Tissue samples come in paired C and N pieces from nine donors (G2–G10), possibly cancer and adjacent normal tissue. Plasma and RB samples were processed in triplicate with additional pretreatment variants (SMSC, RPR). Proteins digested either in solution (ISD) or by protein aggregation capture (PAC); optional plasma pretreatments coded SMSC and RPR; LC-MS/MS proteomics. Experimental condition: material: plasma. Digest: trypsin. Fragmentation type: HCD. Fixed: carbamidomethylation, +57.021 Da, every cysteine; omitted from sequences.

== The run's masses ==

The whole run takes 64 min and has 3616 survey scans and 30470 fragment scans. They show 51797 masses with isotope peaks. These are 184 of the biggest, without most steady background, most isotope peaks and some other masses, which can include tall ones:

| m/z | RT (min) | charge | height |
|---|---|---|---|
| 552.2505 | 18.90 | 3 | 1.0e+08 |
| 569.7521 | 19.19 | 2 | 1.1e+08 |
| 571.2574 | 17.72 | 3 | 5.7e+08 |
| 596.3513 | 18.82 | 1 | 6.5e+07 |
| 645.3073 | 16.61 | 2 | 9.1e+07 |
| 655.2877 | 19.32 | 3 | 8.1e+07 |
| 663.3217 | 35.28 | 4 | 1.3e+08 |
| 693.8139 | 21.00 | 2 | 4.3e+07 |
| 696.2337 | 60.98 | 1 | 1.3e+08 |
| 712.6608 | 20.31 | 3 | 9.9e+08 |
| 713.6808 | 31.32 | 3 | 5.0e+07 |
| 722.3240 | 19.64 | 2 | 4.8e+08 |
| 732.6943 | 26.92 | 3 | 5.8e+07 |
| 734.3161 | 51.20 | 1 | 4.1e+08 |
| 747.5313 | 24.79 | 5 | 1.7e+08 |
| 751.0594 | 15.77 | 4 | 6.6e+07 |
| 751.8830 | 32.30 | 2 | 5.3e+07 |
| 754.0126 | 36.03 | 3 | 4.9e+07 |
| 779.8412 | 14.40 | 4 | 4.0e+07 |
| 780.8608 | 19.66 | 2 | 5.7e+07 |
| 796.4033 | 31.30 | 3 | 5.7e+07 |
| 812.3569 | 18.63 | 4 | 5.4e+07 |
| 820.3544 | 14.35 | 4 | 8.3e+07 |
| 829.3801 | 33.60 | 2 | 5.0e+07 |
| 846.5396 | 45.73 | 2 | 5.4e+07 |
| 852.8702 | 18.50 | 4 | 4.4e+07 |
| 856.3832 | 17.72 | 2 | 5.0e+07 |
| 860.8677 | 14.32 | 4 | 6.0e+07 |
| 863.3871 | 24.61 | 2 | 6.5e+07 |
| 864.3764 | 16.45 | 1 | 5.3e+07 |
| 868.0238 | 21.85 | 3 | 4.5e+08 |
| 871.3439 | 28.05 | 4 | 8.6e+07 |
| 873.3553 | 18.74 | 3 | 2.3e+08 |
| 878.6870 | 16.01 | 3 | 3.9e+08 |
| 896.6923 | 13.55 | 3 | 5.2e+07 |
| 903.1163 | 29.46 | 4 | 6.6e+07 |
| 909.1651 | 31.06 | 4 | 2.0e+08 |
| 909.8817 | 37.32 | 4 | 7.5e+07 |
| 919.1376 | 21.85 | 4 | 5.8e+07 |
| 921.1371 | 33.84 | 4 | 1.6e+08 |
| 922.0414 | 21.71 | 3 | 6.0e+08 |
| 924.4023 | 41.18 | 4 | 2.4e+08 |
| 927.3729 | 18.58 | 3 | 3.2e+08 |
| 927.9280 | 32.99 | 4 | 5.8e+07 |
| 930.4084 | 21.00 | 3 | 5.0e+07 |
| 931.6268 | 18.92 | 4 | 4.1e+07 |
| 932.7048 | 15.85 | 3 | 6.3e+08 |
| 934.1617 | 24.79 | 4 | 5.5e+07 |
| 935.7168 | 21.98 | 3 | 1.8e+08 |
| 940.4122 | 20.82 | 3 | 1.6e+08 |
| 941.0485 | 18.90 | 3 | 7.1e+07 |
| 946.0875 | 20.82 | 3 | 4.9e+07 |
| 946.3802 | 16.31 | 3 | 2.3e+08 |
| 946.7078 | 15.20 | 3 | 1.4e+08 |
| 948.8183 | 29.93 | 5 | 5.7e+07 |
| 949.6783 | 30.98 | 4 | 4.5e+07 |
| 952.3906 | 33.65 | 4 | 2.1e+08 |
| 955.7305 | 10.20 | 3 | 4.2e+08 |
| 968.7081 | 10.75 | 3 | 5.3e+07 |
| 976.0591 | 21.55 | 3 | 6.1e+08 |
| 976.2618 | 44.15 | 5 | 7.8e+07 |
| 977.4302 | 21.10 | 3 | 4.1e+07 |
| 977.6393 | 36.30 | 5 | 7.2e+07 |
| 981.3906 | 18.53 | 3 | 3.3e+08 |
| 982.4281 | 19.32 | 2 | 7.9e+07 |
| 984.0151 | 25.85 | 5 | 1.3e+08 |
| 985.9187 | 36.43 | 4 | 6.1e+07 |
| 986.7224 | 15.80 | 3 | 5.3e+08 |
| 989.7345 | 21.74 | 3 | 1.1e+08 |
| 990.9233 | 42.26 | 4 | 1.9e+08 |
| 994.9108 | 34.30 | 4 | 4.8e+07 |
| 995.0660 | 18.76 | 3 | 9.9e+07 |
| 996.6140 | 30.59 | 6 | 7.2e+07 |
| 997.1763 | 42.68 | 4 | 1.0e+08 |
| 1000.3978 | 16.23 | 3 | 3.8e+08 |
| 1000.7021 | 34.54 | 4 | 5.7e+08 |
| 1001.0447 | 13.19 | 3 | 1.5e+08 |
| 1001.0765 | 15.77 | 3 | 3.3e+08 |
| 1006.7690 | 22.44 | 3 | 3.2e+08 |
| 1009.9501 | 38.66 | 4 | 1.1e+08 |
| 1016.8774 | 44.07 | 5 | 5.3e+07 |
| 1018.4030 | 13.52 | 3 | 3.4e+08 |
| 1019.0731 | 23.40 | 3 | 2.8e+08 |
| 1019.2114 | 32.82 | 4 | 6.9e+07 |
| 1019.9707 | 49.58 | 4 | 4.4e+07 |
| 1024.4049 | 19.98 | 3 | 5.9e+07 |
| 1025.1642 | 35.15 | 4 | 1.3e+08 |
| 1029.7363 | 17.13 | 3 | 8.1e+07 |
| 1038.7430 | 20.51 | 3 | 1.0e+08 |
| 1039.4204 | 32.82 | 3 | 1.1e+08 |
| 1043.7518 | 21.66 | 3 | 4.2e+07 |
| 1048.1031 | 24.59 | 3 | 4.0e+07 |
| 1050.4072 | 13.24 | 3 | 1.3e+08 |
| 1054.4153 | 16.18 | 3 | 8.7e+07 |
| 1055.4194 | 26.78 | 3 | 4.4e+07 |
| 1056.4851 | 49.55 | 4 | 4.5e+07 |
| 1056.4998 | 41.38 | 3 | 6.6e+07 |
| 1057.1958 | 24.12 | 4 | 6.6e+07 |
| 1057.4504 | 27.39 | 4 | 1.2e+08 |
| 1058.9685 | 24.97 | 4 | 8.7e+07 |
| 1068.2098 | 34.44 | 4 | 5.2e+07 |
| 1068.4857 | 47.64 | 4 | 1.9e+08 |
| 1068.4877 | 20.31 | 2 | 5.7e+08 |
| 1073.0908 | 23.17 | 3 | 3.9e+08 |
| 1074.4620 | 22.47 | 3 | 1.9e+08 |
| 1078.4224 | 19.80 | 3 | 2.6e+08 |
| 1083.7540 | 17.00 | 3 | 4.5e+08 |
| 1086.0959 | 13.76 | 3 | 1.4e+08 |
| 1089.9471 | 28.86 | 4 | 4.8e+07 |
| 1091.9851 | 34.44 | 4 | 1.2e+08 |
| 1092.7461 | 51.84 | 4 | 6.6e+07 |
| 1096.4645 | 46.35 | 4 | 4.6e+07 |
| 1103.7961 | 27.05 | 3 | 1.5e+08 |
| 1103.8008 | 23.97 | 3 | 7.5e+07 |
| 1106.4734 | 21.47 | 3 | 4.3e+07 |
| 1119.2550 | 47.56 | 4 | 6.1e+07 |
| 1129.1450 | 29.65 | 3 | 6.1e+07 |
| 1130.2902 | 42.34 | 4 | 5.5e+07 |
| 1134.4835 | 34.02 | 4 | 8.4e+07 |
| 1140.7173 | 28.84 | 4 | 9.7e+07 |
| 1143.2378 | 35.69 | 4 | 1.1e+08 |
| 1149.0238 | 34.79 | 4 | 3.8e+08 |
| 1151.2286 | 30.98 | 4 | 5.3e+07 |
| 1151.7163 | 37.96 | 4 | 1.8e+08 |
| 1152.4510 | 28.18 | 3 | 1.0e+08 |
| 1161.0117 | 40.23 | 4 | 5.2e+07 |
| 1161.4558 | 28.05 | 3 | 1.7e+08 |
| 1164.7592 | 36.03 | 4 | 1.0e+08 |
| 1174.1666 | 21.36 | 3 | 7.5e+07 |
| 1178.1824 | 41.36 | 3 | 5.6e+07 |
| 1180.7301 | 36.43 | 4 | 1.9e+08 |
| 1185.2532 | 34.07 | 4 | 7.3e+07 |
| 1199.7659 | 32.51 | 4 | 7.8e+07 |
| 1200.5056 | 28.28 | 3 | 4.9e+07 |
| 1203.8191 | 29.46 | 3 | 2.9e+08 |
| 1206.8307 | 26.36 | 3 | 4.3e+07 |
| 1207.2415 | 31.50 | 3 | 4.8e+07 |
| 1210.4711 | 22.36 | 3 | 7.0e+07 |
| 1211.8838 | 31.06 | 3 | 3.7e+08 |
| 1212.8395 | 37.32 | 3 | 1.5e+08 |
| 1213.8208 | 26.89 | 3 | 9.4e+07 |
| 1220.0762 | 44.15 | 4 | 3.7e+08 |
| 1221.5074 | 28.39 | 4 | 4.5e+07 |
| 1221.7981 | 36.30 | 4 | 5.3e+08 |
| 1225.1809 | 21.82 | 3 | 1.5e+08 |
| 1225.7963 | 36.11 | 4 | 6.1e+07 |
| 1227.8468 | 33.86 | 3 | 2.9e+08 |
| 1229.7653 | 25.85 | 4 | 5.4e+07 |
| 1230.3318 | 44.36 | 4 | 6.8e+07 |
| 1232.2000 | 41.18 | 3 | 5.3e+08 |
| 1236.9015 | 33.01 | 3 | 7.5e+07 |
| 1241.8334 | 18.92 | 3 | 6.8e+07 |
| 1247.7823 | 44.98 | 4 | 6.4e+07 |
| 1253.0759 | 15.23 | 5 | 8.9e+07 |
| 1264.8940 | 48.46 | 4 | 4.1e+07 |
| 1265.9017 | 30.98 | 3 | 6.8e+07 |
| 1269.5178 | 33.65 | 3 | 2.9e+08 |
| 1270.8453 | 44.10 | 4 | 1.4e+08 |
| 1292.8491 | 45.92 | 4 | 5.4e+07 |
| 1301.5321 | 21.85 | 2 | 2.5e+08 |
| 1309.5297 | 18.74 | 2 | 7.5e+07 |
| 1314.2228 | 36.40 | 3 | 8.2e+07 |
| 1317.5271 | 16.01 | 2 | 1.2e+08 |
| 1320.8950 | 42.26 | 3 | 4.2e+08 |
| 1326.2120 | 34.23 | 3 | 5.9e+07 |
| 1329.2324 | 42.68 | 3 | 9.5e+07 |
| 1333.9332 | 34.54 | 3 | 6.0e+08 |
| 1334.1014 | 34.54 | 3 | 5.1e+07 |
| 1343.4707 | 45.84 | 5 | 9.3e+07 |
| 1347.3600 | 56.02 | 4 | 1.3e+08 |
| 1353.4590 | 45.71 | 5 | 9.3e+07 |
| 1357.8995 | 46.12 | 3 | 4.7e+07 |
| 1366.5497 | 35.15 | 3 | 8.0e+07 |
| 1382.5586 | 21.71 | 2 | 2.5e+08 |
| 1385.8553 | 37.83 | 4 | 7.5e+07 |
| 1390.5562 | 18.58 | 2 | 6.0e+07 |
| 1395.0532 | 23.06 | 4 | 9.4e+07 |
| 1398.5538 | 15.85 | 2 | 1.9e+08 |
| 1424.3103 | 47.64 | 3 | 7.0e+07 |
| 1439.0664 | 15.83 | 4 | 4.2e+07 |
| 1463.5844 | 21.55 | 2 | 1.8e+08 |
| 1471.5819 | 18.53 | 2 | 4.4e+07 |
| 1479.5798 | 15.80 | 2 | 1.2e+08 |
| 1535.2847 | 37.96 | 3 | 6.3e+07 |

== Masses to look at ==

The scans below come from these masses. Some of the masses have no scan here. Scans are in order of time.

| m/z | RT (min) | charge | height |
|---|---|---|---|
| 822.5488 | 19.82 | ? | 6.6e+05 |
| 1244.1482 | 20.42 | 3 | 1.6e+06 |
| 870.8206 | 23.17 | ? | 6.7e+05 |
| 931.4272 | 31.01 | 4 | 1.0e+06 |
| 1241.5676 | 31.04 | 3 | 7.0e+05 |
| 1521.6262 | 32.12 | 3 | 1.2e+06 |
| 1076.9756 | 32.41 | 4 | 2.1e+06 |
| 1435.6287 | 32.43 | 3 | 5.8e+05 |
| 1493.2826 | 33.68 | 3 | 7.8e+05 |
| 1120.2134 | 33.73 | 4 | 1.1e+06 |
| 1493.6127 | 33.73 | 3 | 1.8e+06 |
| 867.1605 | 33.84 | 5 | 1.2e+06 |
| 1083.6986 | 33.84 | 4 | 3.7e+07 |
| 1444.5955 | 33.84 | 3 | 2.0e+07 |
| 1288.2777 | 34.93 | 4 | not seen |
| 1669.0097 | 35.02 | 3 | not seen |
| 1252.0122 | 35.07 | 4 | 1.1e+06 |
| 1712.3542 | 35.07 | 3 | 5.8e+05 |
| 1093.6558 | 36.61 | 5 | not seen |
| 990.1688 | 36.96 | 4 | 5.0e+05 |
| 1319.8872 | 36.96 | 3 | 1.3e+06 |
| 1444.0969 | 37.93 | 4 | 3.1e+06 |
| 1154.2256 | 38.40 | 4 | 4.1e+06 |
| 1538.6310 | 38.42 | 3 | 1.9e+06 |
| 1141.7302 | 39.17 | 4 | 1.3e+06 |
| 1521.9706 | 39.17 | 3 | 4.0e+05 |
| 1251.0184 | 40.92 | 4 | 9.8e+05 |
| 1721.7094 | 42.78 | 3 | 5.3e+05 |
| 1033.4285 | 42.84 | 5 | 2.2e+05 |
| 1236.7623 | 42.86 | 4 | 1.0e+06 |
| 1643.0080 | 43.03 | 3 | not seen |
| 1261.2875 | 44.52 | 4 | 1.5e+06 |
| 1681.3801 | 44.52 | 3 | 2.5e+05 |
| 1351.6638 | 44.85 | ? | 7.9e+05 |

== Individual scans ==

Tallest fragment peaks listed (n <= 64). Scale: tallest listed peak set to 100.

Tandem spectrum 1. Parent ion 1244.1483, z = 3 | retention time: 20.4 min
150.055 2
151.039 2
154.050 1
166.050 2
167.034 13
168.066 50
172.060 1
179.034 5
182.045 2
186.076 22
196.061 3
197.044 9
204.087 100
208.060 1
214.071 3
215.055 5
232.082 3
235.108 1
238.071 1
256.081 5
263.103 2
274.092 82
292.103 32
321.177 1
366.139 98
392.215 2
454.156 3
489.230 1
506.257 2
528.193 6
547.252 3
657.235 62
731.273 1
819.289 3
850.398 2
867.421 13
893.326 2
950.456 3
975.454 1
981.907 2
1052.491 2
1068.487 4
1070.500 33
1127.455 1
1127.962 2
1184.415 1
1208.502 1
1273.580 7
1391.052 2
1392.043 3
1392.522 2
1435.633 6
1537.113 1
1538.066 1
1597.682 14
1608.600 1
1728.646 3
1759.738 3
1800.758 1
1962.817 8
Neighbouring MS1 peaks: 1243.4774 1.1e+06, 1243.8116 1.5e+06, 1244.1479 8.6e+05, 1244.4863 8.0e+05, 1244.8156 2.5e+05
Shortlist:
1. DFVN[+2861.0001]ASSK selected as M+2: fairly confident, 90%
What each peak is: 168.066 is oxonium HexNAc-2H2O, 186.076 is oxonium HexNAc-H2O, 204.087 is oxonium HexNAc, 235.108 is a2, 263.103 is b2, 274.092 is oxonium NeuAc-H2O, 292.103 is oxonium NeuAc, 321.177 is y3, 366.139 is oxonium HexHexNAc, 392.215 is y4, 489.230 is y5-NH3, 506.257 is y5, 528.193 is oxonium Hex2HexNAc, 547.252 is b5, 657.235 is oxonium HexHexNAcNeuAc, 867.421 is Y0, 1070.500 is Y1, 1273.580 is Y2, 1435.633 is Y3, 1597.682 is Y4, 1759.738 is Y5

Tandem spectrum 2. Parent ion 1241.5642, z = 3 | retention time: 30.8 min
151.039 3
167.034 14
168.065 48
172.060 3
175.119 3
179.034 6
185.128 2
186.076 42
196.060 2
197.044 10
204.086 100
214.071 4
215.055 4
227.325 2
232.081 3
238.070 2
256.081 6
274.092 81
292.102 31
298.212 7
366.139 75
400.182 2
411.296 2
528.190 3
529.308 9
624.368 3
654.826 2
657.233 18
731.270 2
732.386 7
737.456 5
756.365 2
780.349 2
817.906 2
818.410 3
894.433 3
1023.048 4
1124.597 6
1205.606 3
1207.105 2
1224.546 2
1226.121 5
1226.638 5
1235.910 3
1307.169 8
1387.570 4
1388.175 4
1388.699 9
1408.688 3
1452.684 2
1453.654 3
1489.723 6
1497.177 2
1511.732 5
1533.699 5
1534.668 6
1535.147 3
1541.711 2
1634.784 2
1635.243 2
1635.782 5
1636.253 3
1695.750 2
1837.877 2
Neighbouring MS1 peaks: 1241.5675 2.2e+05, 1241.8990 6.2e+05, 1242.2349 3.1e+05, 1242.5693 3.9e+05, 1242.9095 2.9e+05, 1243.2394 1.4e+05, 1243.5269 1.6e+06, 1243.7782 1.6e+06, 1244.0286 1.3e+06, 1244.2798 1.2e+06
Shortlist: not identified

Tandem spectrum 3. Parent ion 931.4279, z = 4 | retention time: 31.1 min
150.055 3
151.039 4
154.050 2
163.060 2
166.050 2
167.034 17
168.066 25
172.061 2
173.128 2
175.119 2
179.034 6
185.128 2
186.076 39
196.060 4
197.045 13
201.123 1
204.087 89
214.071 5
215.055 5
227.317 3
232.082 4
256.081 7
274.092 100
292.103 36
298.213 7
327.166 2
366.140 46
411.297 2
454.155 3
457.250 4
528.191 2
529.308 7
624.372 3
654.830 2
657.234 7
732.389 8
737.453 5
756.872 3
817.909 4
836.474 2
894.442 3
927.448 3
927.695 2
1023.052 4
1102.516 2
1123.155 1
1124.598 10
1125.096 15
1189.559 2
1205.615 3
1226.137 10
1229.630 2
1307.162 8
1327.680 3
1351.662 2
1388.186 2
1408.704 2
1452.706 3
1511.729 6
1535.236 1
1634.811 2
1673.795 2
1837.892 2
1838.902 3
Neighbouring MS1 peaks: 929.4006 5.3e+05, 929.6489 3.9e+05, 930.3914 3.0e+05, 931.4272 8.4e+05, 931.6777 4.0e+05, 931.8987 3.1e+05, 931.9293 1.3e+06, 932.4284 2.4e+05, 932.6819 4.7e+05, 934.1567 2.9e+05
Shortlist: no confident match

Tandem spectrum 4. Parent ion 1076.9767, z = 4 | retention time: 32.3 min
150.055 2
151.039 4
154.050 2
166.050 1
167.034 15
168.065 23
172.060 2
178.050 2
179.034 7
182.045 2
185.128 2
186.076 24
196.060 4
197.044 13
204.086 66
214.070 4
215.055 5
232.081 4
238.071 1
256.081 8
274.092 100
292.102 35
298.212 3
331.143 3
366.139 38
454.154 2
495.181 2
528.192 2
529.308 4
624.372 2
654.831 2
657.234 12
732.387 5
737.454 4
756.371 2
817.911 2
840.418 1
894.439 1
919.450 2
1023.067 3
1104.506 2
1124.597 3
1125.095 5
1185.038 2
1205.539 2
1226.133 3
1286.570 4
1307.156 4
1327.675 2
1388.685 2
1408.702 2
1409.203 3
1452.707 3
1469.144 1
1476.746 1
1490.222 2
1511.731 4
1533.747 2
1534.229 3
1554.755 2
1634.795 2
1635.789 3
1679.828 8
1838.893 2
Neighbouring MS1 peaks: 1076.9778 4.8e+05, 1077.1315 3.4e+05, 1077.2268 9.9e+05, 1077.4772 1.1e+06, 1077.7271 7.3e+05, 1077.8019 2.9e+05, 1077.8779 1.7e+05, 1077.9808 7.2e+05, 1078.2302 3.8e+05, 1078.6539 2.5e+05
Shortlist: unassigned

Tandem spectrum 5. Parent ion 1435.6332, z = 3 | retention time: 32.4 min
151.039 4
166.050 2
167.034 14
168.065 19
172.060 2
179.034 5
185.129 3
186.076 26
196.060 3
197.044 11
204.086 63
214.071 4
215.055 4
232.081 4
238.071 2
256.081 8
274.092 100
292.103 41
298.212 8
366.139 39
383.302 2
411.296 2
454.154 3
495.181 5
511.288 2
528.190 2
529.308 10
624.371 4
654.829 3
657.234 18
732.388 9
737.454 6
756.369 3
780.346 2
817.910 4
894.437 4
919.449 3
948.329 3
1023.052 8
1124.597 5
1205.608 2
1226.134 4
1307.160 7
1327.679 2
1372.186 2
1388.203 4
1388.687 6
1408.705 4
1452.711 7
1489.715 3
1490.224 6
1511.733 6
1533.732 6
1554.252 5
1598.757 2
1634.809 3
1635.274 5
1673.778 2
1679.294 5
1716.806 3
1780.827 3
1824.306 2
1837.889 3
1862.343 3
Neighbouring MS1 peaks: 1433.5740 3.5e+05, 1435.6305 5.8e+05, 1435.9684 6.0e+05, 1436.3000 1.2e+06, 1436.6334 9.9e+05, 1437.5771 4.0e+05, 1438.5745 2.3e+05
Shortlist: no reliable match

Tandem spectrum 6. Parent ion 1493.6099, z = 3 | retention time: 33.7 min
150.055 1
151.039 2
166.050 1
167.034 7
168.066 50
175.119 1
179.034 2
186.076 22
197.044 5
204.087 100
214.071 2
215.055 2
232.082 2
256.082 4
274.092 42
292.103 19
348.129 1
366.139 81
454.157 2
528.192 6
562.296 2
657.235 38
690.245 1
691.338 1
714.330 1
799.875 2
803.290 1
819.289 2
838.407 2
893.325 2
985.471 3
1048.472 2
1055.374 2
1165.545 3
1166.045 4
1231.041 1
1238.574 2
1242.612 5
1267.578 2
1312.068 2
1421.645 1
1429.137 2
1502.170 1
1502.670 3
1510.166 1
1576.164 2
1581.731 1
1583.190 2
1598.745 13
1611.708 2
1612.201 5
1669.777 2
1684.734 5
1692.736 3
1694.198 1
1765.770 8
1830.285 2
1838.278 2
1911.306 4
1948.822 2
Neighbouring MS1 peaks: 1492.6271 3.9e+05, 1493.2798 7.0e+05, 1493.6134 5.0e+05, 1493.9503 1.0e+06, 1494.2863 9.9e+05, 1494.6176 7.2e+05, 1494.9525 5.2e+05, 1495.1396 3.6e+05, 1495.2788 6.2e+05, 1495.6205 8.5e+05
Shortlist:
1. EN[+2350.8304]LTAPGSDSAVFFEQGTTR selected as M+1: fairly confident, 90%
What each peak is: 168.066 is oxonium HexNAc-2H2O, 175.119 is y1, 186.076 is oxonium HexNAc-H2O, 204.087 is oxonium HexNAc, 274.092 is oxonium NeuAc-H2O, 292.103 is oxonium NeuAc, 366.139 is oxonium HexHexNAc, 528.192 is oxonium Hex2HexNAc, 562.296 is y5, 657.235 is oxonium HexHexNAcNeuAc, 691.338 is y6, 714.330 is y13-NH3^2, 799.875 is y15^2, 838.407 is y7, 985.471 is y8, 1165.545 is Y1^2, 1166.045 is Y1^2 M+1, 1238.574 is Y1+Fuc^2, 1242.612 is y11, 1429.137 is Y4^2, 1510.166 is Y5^2, 1581.731 is y15-NH3, 1598.745 is y15, 1669.777 is y16

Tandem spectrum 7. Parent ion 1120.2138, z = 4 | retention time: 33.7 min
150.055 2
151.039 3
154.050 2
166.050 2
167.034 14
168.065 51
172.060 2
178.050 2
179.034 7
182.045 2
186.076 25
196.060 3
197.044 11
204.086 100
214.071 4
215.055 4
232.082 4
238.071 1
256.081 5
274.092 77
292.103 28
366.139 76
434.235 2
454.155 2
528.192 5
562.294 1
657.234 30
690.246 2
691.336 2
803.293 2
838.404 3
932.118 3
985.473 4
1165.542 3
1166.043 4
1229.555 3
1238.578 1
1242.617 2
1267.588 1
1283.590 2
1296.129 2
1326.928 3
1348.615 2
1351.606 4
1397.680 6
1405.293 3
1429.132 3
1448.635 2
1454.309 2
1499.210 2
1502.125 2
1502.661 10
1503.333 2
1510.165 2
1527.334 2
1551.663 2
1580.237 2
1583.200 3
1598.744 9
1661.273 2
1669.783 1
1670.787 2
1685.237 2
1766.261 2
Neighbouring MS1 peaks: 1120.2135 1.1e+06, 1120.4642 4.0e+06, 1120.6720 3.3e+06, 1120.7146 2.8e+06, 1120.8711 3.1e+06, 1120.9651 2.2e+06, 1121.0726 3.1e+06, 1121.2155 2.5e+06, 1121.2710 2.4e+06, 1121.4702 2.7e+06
Shortlist:
1. EN[+2350.8304]LTAPGSDSAVFFEQGTTR: fairly confident, 90%
What each peak is: 168.065 is oxonium HexNAc-2H2O, 186.076 is oxonium HexNAc-H2O, 204.086 is oxonium HexNAc, 274.092 is oxonium NeuAc-H2O, 292.103 is oxonium NeuAc, 366.139 is oxonium HexHexNAc, 434.235 is y4, 528.192 is oxonium Hex2HexNAc, 562.294 is y5, 657.234 is oxonium HexHexNAcNeuAc, 691.336 is y6, 838.404 is y7, 985.473 is y8, 1165.542 is Y1^2, 1166.043 is Y1^2 M+1, 1238.578 is Y1+Fuc^2, 1242.617 is y11, 1429.132 is Y4^2, 1510.165 is Y5^2, 1598.744 is y15, 1669.783 is y16, 1670.787 is y16 M+1

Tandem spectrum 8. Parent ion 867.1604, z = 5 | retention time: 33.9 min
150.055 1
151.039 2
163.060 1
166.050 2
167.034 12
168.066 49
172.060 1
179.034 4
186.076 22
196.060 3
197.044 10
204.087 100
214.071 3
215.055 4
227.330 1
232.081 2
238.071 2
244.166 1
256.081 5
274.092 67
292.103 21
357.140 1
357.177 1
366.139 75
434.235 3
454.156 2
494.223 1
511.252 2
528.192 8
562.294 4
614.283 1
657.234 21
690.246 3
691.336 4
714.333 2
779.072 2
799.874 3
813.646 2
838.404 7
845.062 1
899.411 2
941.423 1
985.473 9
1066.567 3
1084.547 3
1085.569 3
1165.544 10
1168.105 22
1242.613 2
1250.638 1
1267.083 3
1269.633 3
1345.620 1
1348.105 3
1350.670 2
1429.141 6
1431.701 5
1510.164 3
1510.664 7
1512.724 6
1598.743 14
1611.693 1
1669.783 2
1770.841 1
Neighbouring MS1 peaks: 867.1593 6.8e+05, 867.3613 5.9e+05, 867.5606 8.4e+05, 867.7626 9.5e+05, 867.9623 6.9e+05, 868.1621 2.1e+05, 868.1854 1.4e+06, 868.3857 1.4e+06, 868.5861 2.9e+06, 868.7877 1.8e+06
Shortlist:
1. EN[+2204.7724]LTAPGSDSAVFFEQGTTR: fairly confident, 90%
What each peak is: 168.066 is oxonium HexNAc-2H2O, 186.076 is oxonium HexNAc-H2O, 204.087 is oxonium HexNAc, 274.092 is oxonium NeuAc-H2O, 292.103 is oxonium NeuAc, 357.140 is int. PGSD, 357.177 is b3, 366.139 is oxonium HexHexNAc, 434.235 is y4, 511.252 is b5-H2O, 528.192 is oxonium Hex2HexNAc, 562.294 is y5, 657.234 is oxonium HexHexNAcNeuAc, 691.336 is y6, 799.874 is y15^2, 838.404 is y7, 845.062 is Y2^3, 985.473 is y8, 1084.547 is y9, 1165.544 is Y1^2, 1242.613 is y11, 1267.083 is Y2^2, 1348.105 is Y3^2, 1429.141 is Y4^2, 1510.164 is Y5^2, 1510.664 is Y5^2 M+1, 1598.743 is y15, 1669.783 is y16, 1770.841 is y17

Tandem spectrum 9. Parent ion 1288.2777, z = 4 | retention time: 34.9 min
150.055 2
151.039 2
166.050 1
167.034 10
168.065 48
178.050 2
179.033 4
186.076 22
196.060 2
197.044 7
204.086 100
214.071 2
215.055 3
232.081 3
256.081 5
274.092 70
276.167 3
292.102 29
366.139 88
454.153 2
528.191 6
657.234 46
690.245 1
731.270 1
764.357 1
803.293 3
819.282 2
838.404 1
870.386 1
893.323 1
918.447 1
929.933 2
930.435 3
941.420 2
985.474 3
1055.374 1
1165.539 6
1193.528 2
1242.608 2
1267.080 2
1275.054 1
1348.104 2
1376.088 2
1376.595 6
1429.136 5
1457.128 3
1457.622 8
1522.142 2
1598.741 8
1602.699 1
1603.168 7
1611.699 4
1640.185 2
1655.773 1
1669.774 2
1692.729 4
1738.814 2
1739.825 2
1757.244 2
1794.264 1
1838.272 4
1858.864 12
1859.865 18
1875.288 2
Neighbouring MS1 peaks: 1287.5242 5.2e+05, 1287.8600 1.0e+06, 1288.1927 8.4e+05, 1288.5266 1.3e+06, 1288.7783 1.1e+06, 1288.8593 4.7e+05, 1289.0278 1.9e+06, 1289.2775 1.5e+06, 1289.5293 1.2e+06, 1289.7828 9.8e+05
Shortlist:
1. ENLTAPGSDSAVFFEQGTTR, glycosylated (about 3023 Da of glycan, composition uncertain): fairly confident, 90%
What each peak is: 168.065 is oxonium HexNAc-2H2O, 186.076 is oxonium HexNAc-H2O, 204.086 is oxonium HexNAc, 274.092 is oxonium NeuAc-H2O, 276.167 is y2, 292.102 is oxonium NeuAc, 366.139 is oxonium HexHexNAc, 528.191 is oxonium Hex2HexNAc, 657.234 is oxonium HexHexNAcNeuAc, 838.404 is y7, 985.474 is y8, 1165.539 is Y1^2, 1242.608 is y11, 1267.080 is Y2^2, 1348.104 is Y3^2, 1429.136 is Y4^2, 1598.741 is y15, 1669.774 is y16

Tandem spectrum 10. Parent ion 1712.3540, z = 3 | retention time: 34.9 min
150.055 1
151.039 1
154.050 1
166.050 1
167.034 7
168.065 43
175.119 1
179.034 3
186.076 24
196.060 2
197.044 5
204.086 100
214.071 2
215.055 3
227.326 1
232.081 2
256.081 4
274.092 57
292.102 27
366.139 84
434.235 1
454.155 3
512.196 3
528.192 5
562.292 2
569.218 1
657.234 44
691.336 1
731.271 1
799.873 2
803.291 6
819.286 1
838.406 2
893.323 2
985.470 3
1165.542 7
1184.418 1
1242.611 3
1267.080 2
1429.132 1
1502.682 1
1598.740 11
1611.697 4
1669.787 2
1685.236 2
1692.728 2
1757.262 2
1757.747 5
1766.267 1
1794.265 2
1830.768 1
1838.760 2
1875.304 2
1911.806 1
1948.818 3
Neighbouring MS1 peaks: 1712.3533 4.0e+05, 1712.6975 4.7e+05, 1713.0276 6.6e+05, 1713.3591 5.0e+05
Shortlist:
1. EN[+3007.0580]LTAPGSDSAVFFEQGTTR selected as M+1: fairly confident, 90%
What each peak is: 168.065 is oxonium HexNAc-2H2O, 175.119 is y1, 186.076 is oxonium HexNAc-H2O, 204.086 is oxonium HexNAc, 274.092 is oxonium NeuAc-H2O, 292.102 is oxonium NeuAc, 366.139 is oxonium HexHexNAc, 434.235 is y4, 512.196 is oxonium HexHexNAcFuc, 528.192 is oxonium Hex2HexNAc, 562.292 is y5, 657.234 is oxonium HexHexNAcNeuAc, 691.336 is y6, 799.873 is y15^2, 838.406 is y7, 985.470 is y8, 1165.542 is Y1^2, 1242.611 is y11, 1267.080 is Y2^2, 1429.132 is Y4^2, 1598.740 is y15, 1669.787 is y16

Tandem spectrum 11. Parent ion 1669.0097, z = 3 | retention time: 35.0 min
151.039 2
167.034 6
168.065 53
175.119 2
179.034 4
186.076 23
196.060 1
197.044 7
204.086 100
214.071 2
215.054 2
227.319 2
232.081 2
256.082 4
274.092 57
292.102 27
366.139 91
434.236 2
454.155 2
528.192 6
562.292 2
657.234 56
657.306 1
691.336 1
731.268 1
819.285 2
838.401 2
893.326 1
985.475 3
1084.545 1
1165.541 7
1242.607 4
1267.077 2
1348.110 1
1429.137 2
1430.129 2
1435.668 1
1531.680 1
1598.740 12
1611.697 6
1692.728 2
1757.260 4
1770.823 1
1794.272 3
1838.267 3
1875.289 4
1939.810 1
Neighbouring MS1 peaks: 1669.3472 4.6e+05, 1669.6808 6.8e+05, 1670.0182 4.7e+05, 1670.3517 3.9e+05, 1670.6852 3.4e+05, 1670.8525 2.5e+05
Shortlist:
1. ENLTAPGSDSAVFFEQGTTR plus an N-glycan near 2878 Da; its composition is open: fairly confident, 90%
What each peak is: 168.065 is oxonium HexNAc-2H2O, 175.119 is y1, 186.076 is oxonium HexNAc-H2O, 204.086 is oxonium HexNAc, 274.092 is oxonium NeuAc-H2O, 292.102 is oxonium NeuAc, 366.139 is oxonium HexHexNAc, 434.236 is y4, 528.192 is oxonium Hex2HexNAc, 562.292 is y5, 657.234 is oxonium HexHexNAcNeuAc, 691.336 is y6, 838.401 is y7, 985.475 is y8, 1084.545 is y9, 1165.541 is Y1^2, 1242.607 is y11, 1267.077 is Y2^2, 1348.110 is Y3^2, 1429.137 is Y4^2, 1598.740 is y15, 1770.823 is y17

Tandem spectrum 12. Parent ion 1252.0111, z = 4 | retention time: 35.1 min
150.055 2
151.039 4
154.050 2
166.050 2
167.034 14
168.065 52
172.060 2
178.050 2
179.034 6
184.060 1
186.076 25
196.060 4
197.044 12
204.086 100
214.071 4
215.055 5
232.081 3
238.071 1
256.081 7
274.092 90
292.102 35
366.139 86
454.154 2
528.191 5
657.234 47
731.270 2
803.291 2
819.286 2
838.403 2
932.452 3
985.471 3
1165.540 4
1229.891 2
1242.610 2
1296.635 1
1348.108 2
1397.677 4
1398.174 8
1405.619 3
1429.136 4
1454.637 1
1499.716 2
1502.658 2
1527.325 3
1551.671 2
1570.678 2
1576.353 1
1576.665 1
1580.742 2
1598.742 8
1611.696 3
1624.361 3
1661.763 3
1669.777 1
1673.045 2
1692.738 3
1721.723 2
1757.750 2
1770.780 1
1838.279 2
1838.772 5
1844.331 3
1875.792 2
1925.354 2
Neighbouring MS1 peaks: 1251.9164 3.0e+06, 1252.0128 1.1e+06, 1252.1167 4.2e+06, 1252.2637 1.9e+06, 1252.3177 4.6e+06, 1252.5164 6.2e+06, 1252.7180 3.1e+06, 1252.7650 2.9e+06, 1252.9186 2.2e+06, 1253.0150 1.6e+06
Shortlist:
1. ENLTAPGSDSAVFFEQGTTR, glycosylated (about 2878 Da of glycan, composition uncertain): fairly confident, 90%
What each peak is: 168.065 is oxonium HexNAc-2H2O, 186.076 is oxonium HexNAc-H2O, 204.086 is oxonium HexNAc, 274.092 is oxonium NeuAc-H2O, 292.102 is oxonium NeuAc, 366.139 is oxonium HexHexNAc, 528.191 is oxonium Hex2HexNAc, 657.234 is oxonium HexHexNAcNeuAc, 838.403 is y7, 985.471 is y8, 1165.540 is Y1^2, 1242.610 is y11, 1348.108 is Y3^2, 1429.136 is Y4^2, 1580.742 is y15-H2O, 1598.742 is y15, 1669.777 is y16

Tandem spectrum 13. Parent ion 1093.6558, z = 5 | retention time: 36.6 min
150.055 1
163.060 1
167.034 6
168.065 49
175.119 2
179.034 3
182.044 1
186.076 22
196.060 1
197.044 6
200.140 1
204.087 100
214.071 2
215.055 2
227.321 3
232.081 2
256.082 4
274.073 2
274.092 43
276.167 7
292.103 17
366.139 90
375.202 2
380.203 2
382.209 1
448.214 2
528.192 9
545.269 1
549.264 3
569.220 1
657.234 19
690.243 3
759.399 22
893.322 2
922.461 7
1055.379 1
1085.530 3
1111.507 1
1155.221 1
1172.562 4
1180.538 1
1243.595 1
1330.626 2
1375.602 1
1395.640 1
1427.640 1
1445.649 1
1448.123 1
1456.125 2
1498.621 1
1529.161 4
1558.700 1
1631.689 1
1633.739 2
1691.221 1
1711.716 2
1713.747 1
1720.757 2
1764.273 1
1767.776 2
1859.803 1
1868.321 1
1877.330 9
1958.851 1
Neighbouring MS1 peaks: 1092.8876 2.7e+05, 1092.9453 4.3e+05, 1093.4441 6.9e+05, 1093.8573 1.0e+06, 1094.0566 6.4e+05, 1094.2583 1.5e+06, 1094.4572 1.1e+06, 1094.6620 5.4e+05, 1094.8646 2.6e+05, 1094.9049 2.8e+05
Shortlist: no reliable match

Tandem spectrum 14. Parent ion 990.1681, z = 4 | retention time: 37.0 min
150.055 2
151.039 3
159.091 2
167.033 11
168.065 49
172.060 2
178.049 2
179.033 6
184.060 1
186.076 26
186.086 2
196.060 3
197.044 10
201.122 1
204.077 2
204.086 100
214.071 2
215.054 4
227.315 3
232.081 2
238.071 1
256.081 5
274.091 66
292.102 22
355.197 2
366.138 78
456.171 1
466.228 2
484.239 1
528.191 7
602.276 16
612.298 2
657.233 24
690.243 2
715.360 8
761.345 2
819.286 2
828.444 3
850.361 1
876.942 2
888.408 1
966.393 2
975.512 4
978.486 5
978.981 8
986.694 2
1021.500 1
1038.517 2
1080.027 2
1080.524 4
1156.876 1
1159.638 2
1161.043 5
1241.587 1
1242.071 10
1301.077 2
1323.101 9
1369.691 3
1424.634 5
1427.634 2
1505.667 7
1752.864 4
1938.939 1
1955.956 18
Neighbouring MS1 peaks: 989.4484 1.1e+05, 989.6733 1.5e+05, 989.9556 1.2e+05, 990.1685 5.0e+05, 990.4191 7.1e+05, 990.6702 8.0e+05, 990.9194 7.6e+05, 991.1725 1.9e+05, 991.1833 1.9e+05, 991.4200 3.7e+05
Shortlist:
1. YTGN[+2204.7724]ASALFILPDQDK: fairly confident, 90%
What each peak is: 168.065 is oxonium HexNAc-2H2O, 186.076 is oxonium HexNAc-H2O, 186.086 is int. NA, 204.086 is oxonium HexNAc, 274.091 is oxonium NeuAc-H2O, 292.102 is oxonium NeuAc, 366.138 is oxonium HexHexNAc, 456.171 is int. PDQD, 528.191 is oxonium Hex2HexNAc, 602.276 is y5, 657.233 is oxonium HexHexNAcNeuAc, 715.360 is y6, 761.345 is b8-NH3, 828.444 is y7, 876.942 is Y0^2, 975.512 is y8, 978.486 is Y1^2, 978.981 is Y1^2 M+1, 1021.500 is b10-NH3, 1038.517 is b10, 1080.027 is Y2^2, 1080.524 is Y2^2 M+1, 1159.638 is y10, 1161.043 is Y3^2, 1242.071 is Y4^2, 1323.101 is Y5^2, 1752.864 is Y0, 1955.956 is Y1

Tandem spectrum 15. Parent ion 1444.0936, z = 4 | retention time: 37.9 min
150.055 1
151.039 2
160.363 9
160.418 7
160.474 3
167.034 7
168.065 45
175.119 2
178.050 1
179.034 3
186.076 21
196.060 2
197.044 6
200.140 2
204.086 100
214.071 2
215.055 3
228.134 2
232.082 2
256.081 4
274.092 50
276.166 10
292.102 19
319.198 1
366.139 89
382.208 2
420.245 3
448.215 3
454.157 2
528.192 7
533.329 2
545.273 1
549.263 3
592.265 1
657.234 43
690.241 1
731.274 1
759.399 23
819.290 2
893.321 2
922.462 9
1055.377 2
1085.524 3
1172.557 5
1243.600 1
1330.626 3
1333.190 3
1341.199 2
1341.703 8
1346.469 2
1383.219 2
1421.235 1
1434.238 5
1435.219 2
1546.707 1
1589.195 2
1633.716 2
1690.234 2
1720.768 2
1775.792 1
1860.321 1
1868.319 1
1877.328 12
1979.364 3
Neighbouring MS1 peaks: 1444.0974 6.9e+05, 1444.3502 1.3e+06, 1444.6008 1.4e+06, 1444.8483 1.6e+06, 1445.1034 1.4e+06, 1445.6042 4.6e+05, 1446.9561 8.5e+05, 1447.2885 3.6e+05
Shortlist:
1. QVFPGLNYCTSGAYSNASSTDSASYYPLTGDTR, glycosylated (about 2223 Da of glycan, composition uncertain): fairly confident, 90%
What each peak is: 168.065 is oxonium HexNAc-2H2O, 175.119 is y1, 186.076 is oxonium HexNAc-H2O, 200.140 is a2, 204.086 is oxonium HexNAc, 228.134 is b2, 276.166 is y2, 366.139 is oxonium HexHexNAc, 382.208 is int. PGLN, 448.215 is y4, 528.192 is oxonium Hex2HexNAc, 545.273 is int. PGLNY, 549.263 is y5, 759.399 is y7, 922.462 is y8, 1085.524 is y9, 1172.557 is y10, 1243.600 is y11, 1330.626 is y12, 1546.707 is y14, 1720.768 is y16, 1775.792 is Y0^2, 1877.328 is Y1^2

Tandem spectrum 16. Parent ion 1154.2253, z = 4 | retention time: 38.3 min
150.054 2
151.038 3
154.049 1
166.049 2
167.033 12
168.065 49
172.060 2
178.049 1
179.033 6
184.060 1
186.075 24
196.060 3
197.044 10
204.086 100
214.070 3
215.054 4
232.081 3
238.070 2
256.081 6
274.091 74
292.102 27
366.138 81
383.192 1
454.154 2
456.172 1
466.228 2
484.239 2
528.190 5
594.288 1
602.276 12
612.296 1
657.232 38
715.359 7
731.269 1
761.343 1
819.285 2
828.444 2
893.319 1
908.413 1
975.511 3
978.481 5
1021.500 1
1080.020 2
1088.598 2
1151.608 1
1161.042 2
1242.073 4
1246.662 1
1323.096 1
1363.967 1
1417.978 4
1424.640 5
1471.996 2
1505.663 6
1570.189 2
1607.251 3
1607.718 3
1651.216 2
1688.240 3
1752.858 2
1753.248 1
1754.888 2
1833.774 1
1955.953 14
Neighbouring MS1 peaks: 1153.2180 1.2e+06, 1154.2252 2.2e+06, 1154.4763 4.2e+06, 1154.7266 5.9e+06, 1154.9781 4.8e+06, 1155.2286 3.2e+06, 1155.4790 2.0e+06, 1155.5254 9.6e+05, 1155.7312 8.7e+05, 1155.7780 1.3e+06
Shortlist:
1. YTGN[+2861.0001]ASALFILPDQDK: fairly confident, 90%
What each peak is: 168.065 is oxonium HexNAc-2H2O, 186.075 is oxonium HexNAc-H2O, 204.086 is oxonium HexNAc, 274.091 is oxonium NeuAc-H2O, 292.102 is oxonium NeuAc, 366.138 is oxonium HexHexNAc, 456.172 is int. PDQD, 528.190 is oxonium Hex2HexNAc, 602.276 is y5, 657.232 is oxonium HexHexNAcNeuAc, 715.359 is y6, 761.343 is b8-NH3, 828.444 is y7, 908.413 is b9-NH3, 975.511 is y8, 978.481 is Y1^2, 1021.500 is b10-NH3, 1080.020 is Y2^2, 1088.598 is y9, 1151.608 is b11, 1161.042 is Y3^2, 1242.073 is Y4^2, 1246.662 is y11, 1323.096 is Y5^2, 1955.953 is Y1

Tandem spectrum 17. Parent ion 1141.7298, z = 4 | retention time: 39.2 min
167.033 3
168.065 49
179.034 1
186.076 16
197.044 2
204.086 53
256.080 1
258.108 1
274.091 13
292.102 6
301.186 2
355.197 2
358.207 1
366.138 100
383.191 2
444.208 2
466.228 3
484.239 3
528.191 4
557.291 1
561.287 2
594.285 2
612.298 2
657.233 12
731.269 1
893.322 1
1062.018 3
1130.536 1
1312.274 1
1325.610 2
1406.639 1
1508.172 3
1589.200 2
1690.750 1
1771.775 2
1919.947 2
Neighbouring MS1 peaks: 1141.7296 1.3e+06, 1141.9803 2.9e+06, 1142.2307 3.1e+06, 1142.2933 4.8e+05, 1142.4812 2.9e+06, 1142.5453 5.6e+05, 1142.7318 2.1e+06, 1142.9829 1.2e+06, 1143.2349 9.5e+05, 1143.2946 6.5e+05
Shortlist:
1. SVQEIQATFFYFTPN[+2643.9414]K: fairly confident, 90%
What each peak is: 168.065 is oxonium HexNAc-2H2O, 186.076 is oxonium HexNAc-H2O, 204.086 is oxonium HexNAc, 258.108 is int. QE, 274.091 is oxonium NeuAc-H2O, 292.102 is oxonium NeuAc, 358.207 is y3, 366.138 is oxonium HexHexNAc, 444.208 is b4, 528.191 is oxonium Hex2HexNAc, 557.291 is b5, 657.233 is oxonium HexHexNAcNeuAc, 1062.018 is Y1^2, 1325.610 is Y4^2, 1406.639 is Y5^2, 1919.947 is Y0

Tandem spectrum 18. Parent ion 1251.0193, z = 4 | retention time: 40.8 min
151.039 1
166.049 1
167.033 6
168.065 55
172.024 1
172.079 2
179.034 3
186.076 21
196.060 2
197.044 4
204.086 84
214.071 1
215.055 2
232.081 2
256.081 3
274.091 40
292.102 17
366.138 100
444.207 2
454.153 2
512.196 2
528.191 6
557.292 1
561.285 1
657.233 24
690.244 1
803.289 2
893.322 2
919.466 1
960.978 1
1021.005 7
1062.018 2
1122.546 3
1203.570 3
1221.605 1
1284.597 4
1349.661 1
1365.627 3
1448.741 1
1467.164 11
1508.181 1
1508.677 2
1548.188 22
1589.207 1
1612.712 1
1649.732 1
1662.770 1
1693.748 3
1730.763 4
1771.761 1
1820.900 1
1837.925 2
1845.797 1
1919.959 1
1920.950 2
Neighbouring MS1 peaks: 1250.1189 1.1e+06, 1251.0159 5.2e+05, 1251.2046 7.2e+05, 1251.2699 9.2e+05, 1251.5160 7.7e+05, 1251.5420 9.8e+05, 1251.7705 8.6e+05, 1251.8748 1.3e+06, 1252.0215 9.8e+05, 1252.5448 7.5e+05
Shortlist: no reliable match

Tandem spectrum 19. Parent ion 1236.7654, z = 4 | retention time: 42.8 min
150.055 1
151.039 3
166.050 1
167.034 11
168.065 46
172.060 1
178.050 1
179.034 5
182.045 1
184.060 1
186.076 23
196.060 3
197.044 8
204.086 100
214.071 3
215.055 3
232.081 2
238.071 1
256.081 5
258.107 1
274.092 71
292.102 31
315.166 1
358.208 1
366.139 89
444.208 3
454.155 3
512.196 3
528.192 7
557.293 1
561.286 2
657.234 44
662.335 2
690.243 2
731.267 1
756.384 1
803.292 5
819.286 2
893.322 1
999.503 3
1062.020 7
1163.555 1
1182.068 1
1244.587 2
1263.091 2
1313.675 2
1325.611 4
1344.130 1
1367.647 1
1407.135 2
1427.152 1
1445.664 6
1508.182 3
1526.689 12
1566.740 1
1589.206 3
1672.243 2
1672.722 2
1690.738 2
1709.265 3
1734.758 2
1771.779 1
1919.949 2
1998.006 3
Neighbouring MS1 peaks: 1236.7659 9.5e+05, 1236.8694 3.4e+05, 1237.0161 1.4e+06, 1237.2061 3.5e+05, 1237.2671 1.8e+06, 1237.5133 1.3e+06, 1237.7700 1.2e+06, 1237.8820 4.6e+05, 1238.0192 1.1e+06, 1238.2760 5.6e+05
Shortlist:
1. SVQEIQATFFYFTPNK carrying about 3024 Da of N-glycan of unsettled composition: fairly confident, 90%
What each peak is: 168.065 is oxonium HexNAc-2H2O, 186.076 is oxonium HexNAc-H2O, 204.086 is oxonium HexNAc, 258.107 is int. QE, 274.092 is oxonium NeuAc-H2O, 292.102 is oxonium NeuAc, 315.166 is b3, 358.208 is y3, 366.139 is oxonium HexHexNAc, 444.208 is b4, 512.196 is oxonium HexHexNAcFuc, 528.192 is oxonium Hex2HexNAc, 557.293 is b5, 657.234 is oxonium HexHexNAcNeuAc, 756.384 is b7, 1062.020 is Y1^2, 1163.555 is Y2^2, 1244.587 is Y3^2, 1325.611 is Y4^2, 1919.949 is Y0

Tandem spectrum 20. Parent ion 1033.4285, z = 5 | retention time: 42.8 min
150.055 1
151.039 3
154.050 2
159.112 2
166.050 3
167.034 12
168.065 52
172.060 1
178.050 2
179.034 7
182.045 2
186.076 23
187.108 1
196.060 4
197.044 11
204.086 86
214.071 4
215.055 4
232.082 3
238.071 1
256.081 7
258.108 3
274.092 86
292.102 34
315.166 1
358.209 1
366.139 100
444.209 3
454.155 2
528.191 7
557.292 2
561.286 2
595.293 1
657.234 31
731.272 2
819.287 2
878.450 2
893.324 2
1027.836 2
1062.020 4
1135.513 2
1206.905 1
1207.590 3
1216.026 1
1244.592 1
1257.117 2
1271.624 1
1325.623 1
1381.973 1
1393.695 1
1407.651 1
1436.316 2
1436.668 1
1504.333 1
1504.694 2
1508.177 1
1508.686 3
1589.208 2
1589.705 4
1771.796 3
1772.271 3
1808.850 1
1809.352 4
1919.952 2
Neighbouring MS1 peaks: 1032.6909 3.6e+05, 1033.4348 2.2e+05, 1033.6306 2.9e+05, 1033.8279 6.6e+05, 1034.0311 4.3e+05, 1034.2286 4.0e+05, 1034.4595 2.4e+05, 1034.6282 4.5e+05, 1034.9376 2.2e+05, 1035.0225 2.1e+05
Shortlist:
1. SVQEIQATFFYFTPNK, glycosylated (about 3243 Da of glycan, composition uncertain): fairly confident, 90%
What each peak is: 159.112 is a2, 168.065 is oxonium HexNAc-2H2O, 186.076 is oxonium HexNAc-H2O, 187.108 is b2, 204.086 is oxonium HexNAc, 258.108 is int. QE, 274.092 is oxonium NeuAc-H2O, 292.102 is oxonium NeuAc, 315.166 is b3, 358.209 is y3, 366.139 is oxonium HexHexNAc, 444.209 is b4, 528.191 is oxonium Hex2HexNAc, 557.292 is b5, 657.234 is oxonium HexHexNAcNeuAc, 1062.020 is Y1^2, 1244.592 is Y3^2, 1325.623 is Y4^2, 1919.952 is Y0

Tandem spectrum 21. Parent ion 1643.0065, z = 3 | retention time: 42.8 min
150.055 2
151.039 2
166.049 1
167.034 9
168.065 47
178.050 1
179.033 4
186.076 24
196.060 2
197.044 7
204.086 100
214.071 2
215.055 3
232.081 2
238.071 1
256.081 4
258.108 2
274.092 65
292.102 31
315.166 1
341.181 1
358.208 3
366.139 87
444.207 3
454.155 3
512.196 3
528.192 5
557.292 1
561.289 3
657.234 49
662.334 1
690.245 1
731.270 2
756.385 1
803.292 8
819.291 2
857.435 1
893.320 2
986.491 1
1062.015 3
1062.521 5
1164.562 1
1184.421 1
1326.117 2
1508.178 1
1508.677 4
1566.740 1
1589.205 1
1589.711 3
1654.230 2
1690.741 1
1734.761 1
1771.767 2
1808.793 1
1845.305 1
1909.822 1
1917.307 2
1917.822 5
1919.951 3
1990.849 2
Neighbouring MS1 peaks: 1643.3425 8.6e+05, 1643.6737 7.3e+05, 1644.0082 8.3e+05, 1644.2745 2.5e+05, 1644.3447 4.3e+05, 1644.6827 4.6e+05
Shortlist:
1. SVQEIQATFFYFTPN[+3007.0580]K: fairly confident, 90%
What each peak is: 168.065 is oxonium HexNAc-2H2O, 186.076 is oxonium HexNAc-H2O, 204.086 is oxonium HexNAc, 258.108 is int. QE, 274.092 is oxonium NeuAc-H2O, 292.102 is oxonium NeuAc, 315.166 is b3, 341.181 is y3-NH3, 358.208 is y3, 366.139 is oxonium HexHexNAc, 444.207 is b4, 512.196 is oxonium HexHexNAcFuc, 528.192 is oxonium Hex2HexNAc, 557.292 is b5, 657.234 is oxonium HexHexNAcNeuAc, 756.385 is b7, 857.435 is b8, 986.491 is b9-H2O, 1062.015 is Y1^2, 1062.521 is Y1^2 M+1, 1164.562 is y9, 1919.951 is Y0

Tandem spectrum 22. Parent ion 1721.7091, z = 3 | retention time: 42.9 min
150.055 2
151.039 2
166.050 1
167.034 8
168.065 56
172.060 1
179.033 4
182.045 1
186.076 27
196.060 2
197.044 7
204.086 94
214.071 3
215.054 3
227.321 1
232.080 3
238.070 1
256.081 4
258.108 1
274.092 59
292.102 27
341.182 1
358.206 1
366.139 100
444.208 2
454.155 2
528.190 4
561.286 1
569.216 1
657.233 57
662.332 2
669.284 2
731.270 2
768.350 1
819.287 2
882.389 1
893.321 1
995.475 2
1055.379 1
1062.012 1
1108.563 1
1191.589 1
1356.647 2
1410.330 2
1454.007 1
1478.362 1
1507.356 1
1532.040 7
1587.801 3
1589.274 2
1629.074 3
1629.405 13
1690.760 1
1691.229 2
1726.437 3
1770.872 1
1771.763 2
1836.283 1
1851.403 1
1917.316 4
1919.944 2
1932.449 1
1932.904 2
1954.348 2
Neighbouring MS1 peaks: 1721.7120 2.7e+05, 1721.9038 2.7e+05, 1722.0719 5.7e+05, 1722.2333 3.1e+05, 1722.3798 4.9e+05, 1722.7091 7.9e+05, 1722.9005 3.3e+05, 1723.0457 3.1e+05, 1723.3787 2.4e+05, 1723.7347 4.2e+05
Shortlist: no peptide assigned

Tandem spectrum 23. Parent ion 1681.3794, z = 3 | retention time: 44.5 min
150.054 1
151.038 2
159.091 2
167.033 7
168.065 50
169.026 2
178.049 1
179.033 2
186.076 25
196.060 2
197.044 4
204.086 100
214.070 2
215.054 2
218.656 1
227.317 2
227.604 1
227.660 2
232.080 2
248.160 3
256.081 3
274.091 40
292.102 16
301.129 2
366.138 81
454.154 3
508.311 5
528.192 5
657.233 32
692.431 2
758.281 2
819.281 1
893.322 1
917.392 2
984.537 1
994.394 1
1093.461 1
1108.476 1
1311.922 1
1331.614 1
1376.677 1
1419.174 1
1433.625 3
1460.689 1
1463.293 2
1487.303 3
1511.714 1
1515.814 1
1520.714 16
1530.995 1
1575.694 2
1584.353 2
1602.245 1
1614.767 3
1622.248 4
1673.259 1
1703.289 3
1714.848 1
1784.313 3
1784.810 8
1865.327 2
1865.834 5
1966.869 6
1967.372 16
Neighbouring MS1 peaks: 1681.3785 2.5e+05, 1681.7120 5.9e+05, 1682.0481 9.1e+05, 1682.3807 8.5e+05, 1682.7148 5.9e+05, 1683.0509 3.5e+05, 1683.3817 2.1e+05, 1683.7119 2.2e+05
Shortlist:
1. WN[+2204.7724]ITMESYVVHTNYDEYAIFLTK: fairly confident, 90%
What each peak is: 159.091 is imm W, 168.065 is oxonium HexNAc-2H2O, 186.076 is oxonium HexNAc-H2O, 204.086 is oxonium HexNAc, 248.160 is y2, 274.091 is oxonium NeuAc-H2O, 292.102 is oxonium NeuAc, 301.129 is b2, 366.138 is oxonium HexHexNAc, 508.311 is y4, 528.192 is oxonium Hex2HexNAc, 657.233 is oxonium HexHexNAcNeuAc, 692.431 is y6, 984.537 is y8, 1376.677 is y11, 1419.174 is Y0^2, 1460.689 is y12-NH3, 1520.714 is Y1^2, 1614.767 is y13, 1622.248 is Y2^2, 1703.289 is Y3^2, 1784.313 is Y4^2, 1784.810 is Y4^2 M+1, 1865.327 is Y5^2, 1865.834 is Y5^2 M+1

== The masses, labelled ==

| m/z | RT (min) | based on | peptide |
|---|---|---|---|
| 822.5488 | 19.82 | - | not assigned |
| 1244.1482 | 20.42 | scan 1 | DFVN[+2861.0001]ASSK selected as M+2 |
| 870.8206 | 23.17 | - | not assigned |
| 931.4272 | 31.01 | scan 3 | not assigned |
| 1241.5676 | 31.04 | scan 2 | not assigned |
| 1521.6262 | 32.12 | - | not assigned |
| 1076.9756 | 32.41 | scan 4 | not assigned |
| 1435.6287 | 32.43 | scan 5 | not assigned |
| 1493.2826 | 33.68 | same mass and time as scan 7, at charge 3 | EN[+2350.8304]LTAPGSDSAVFFEQGTTR |
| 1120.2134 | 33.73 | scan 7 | EN[+2350.8304]LTAPGSDSAVFFEQGTTR |
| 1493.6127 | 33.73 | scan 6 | EN[+2350.8304]LTAPGSDSAVFFEQGTTR selected as M+1 |
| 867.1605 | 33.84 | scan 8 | EN[+2204.7724]LTAPGSDSAVFFEQGTTR |
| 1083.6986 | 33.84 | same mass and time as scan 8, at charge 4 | EN[+2204.7724]LTAPGSDSAVFFEQGTTR |
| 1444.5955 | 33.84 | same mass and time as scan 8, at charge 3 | EN[+2204.7724]LTAPGSDSAVFFEQGTTR |
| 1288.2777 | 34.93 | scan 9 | ENLTAPGSDSAVFFEQGTTR, glycosylated (about 3023 Da of glycan, composition uncertain) |
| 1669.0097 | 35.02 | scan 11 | ENLTAPGSDSAVFFEQGTTR, glycosylated (about 2878 Da of glycan, composition uncertain) |
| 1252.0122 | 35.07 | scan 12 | ENLTAPGSDSAVFFEQGTTR, glycosylated (about 2878 Da of glycan, composition uncertain) |
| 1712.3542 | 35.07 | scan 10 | EN[+3007.0580]LTAPGSDSAVFFEQGTTR selected as M+1 |
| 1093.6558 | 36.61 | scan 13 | not assigned |
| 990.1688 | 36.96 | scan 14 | YTGN[+2204.7724]ASALFILPDQDK |
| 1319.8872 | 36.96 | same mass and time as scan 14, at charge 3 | YTGN[+2204.7724]ASALFILPDQDK |
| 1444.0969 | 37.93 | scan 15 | QVFPGLNYCTSGAYSNASSTDSASYYPLTGDTR, glycosylated (about 2223 Da of glycan, composition uncertain) |
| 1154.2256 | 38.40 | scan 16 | YTGN[+2861.0001]ASALFILPDQDK |
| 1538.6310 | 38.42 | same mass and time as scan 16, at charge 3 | YTGN[+2861.0001]ASALFILPDQDK |
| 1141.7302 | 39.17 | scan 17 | SVQEIQATFFYFTPN[+2643.9414]K |
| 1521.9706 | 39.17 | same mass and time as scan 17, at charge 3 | SVQEIQATFFYFTPN[+2643.9414]K |
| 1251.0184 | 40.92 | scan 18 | not assigned |
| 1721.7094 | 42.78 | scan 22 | not assigned |
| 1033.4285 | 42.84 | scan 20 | SVQEIQATFFYFTPNK, glycosylated (about 3243 Da of glycan, composition uncertain) |
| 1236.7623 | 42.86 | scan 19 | SVQEIQATFFYFTPNK plus an N-glycan near 3024 Da; its composition is open |
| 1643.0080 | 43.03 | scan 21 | SVQEIQATFFYFTPN[+3007.0580]K |
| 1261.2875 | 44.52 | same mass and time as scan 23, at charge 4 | WN[+2204.7724]ITMESYVVHTNYDEYAIFLTK |
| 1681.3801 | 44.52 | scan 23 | WN[+2204.7724]ITMESYVVHTNYDEYAIFLTK |
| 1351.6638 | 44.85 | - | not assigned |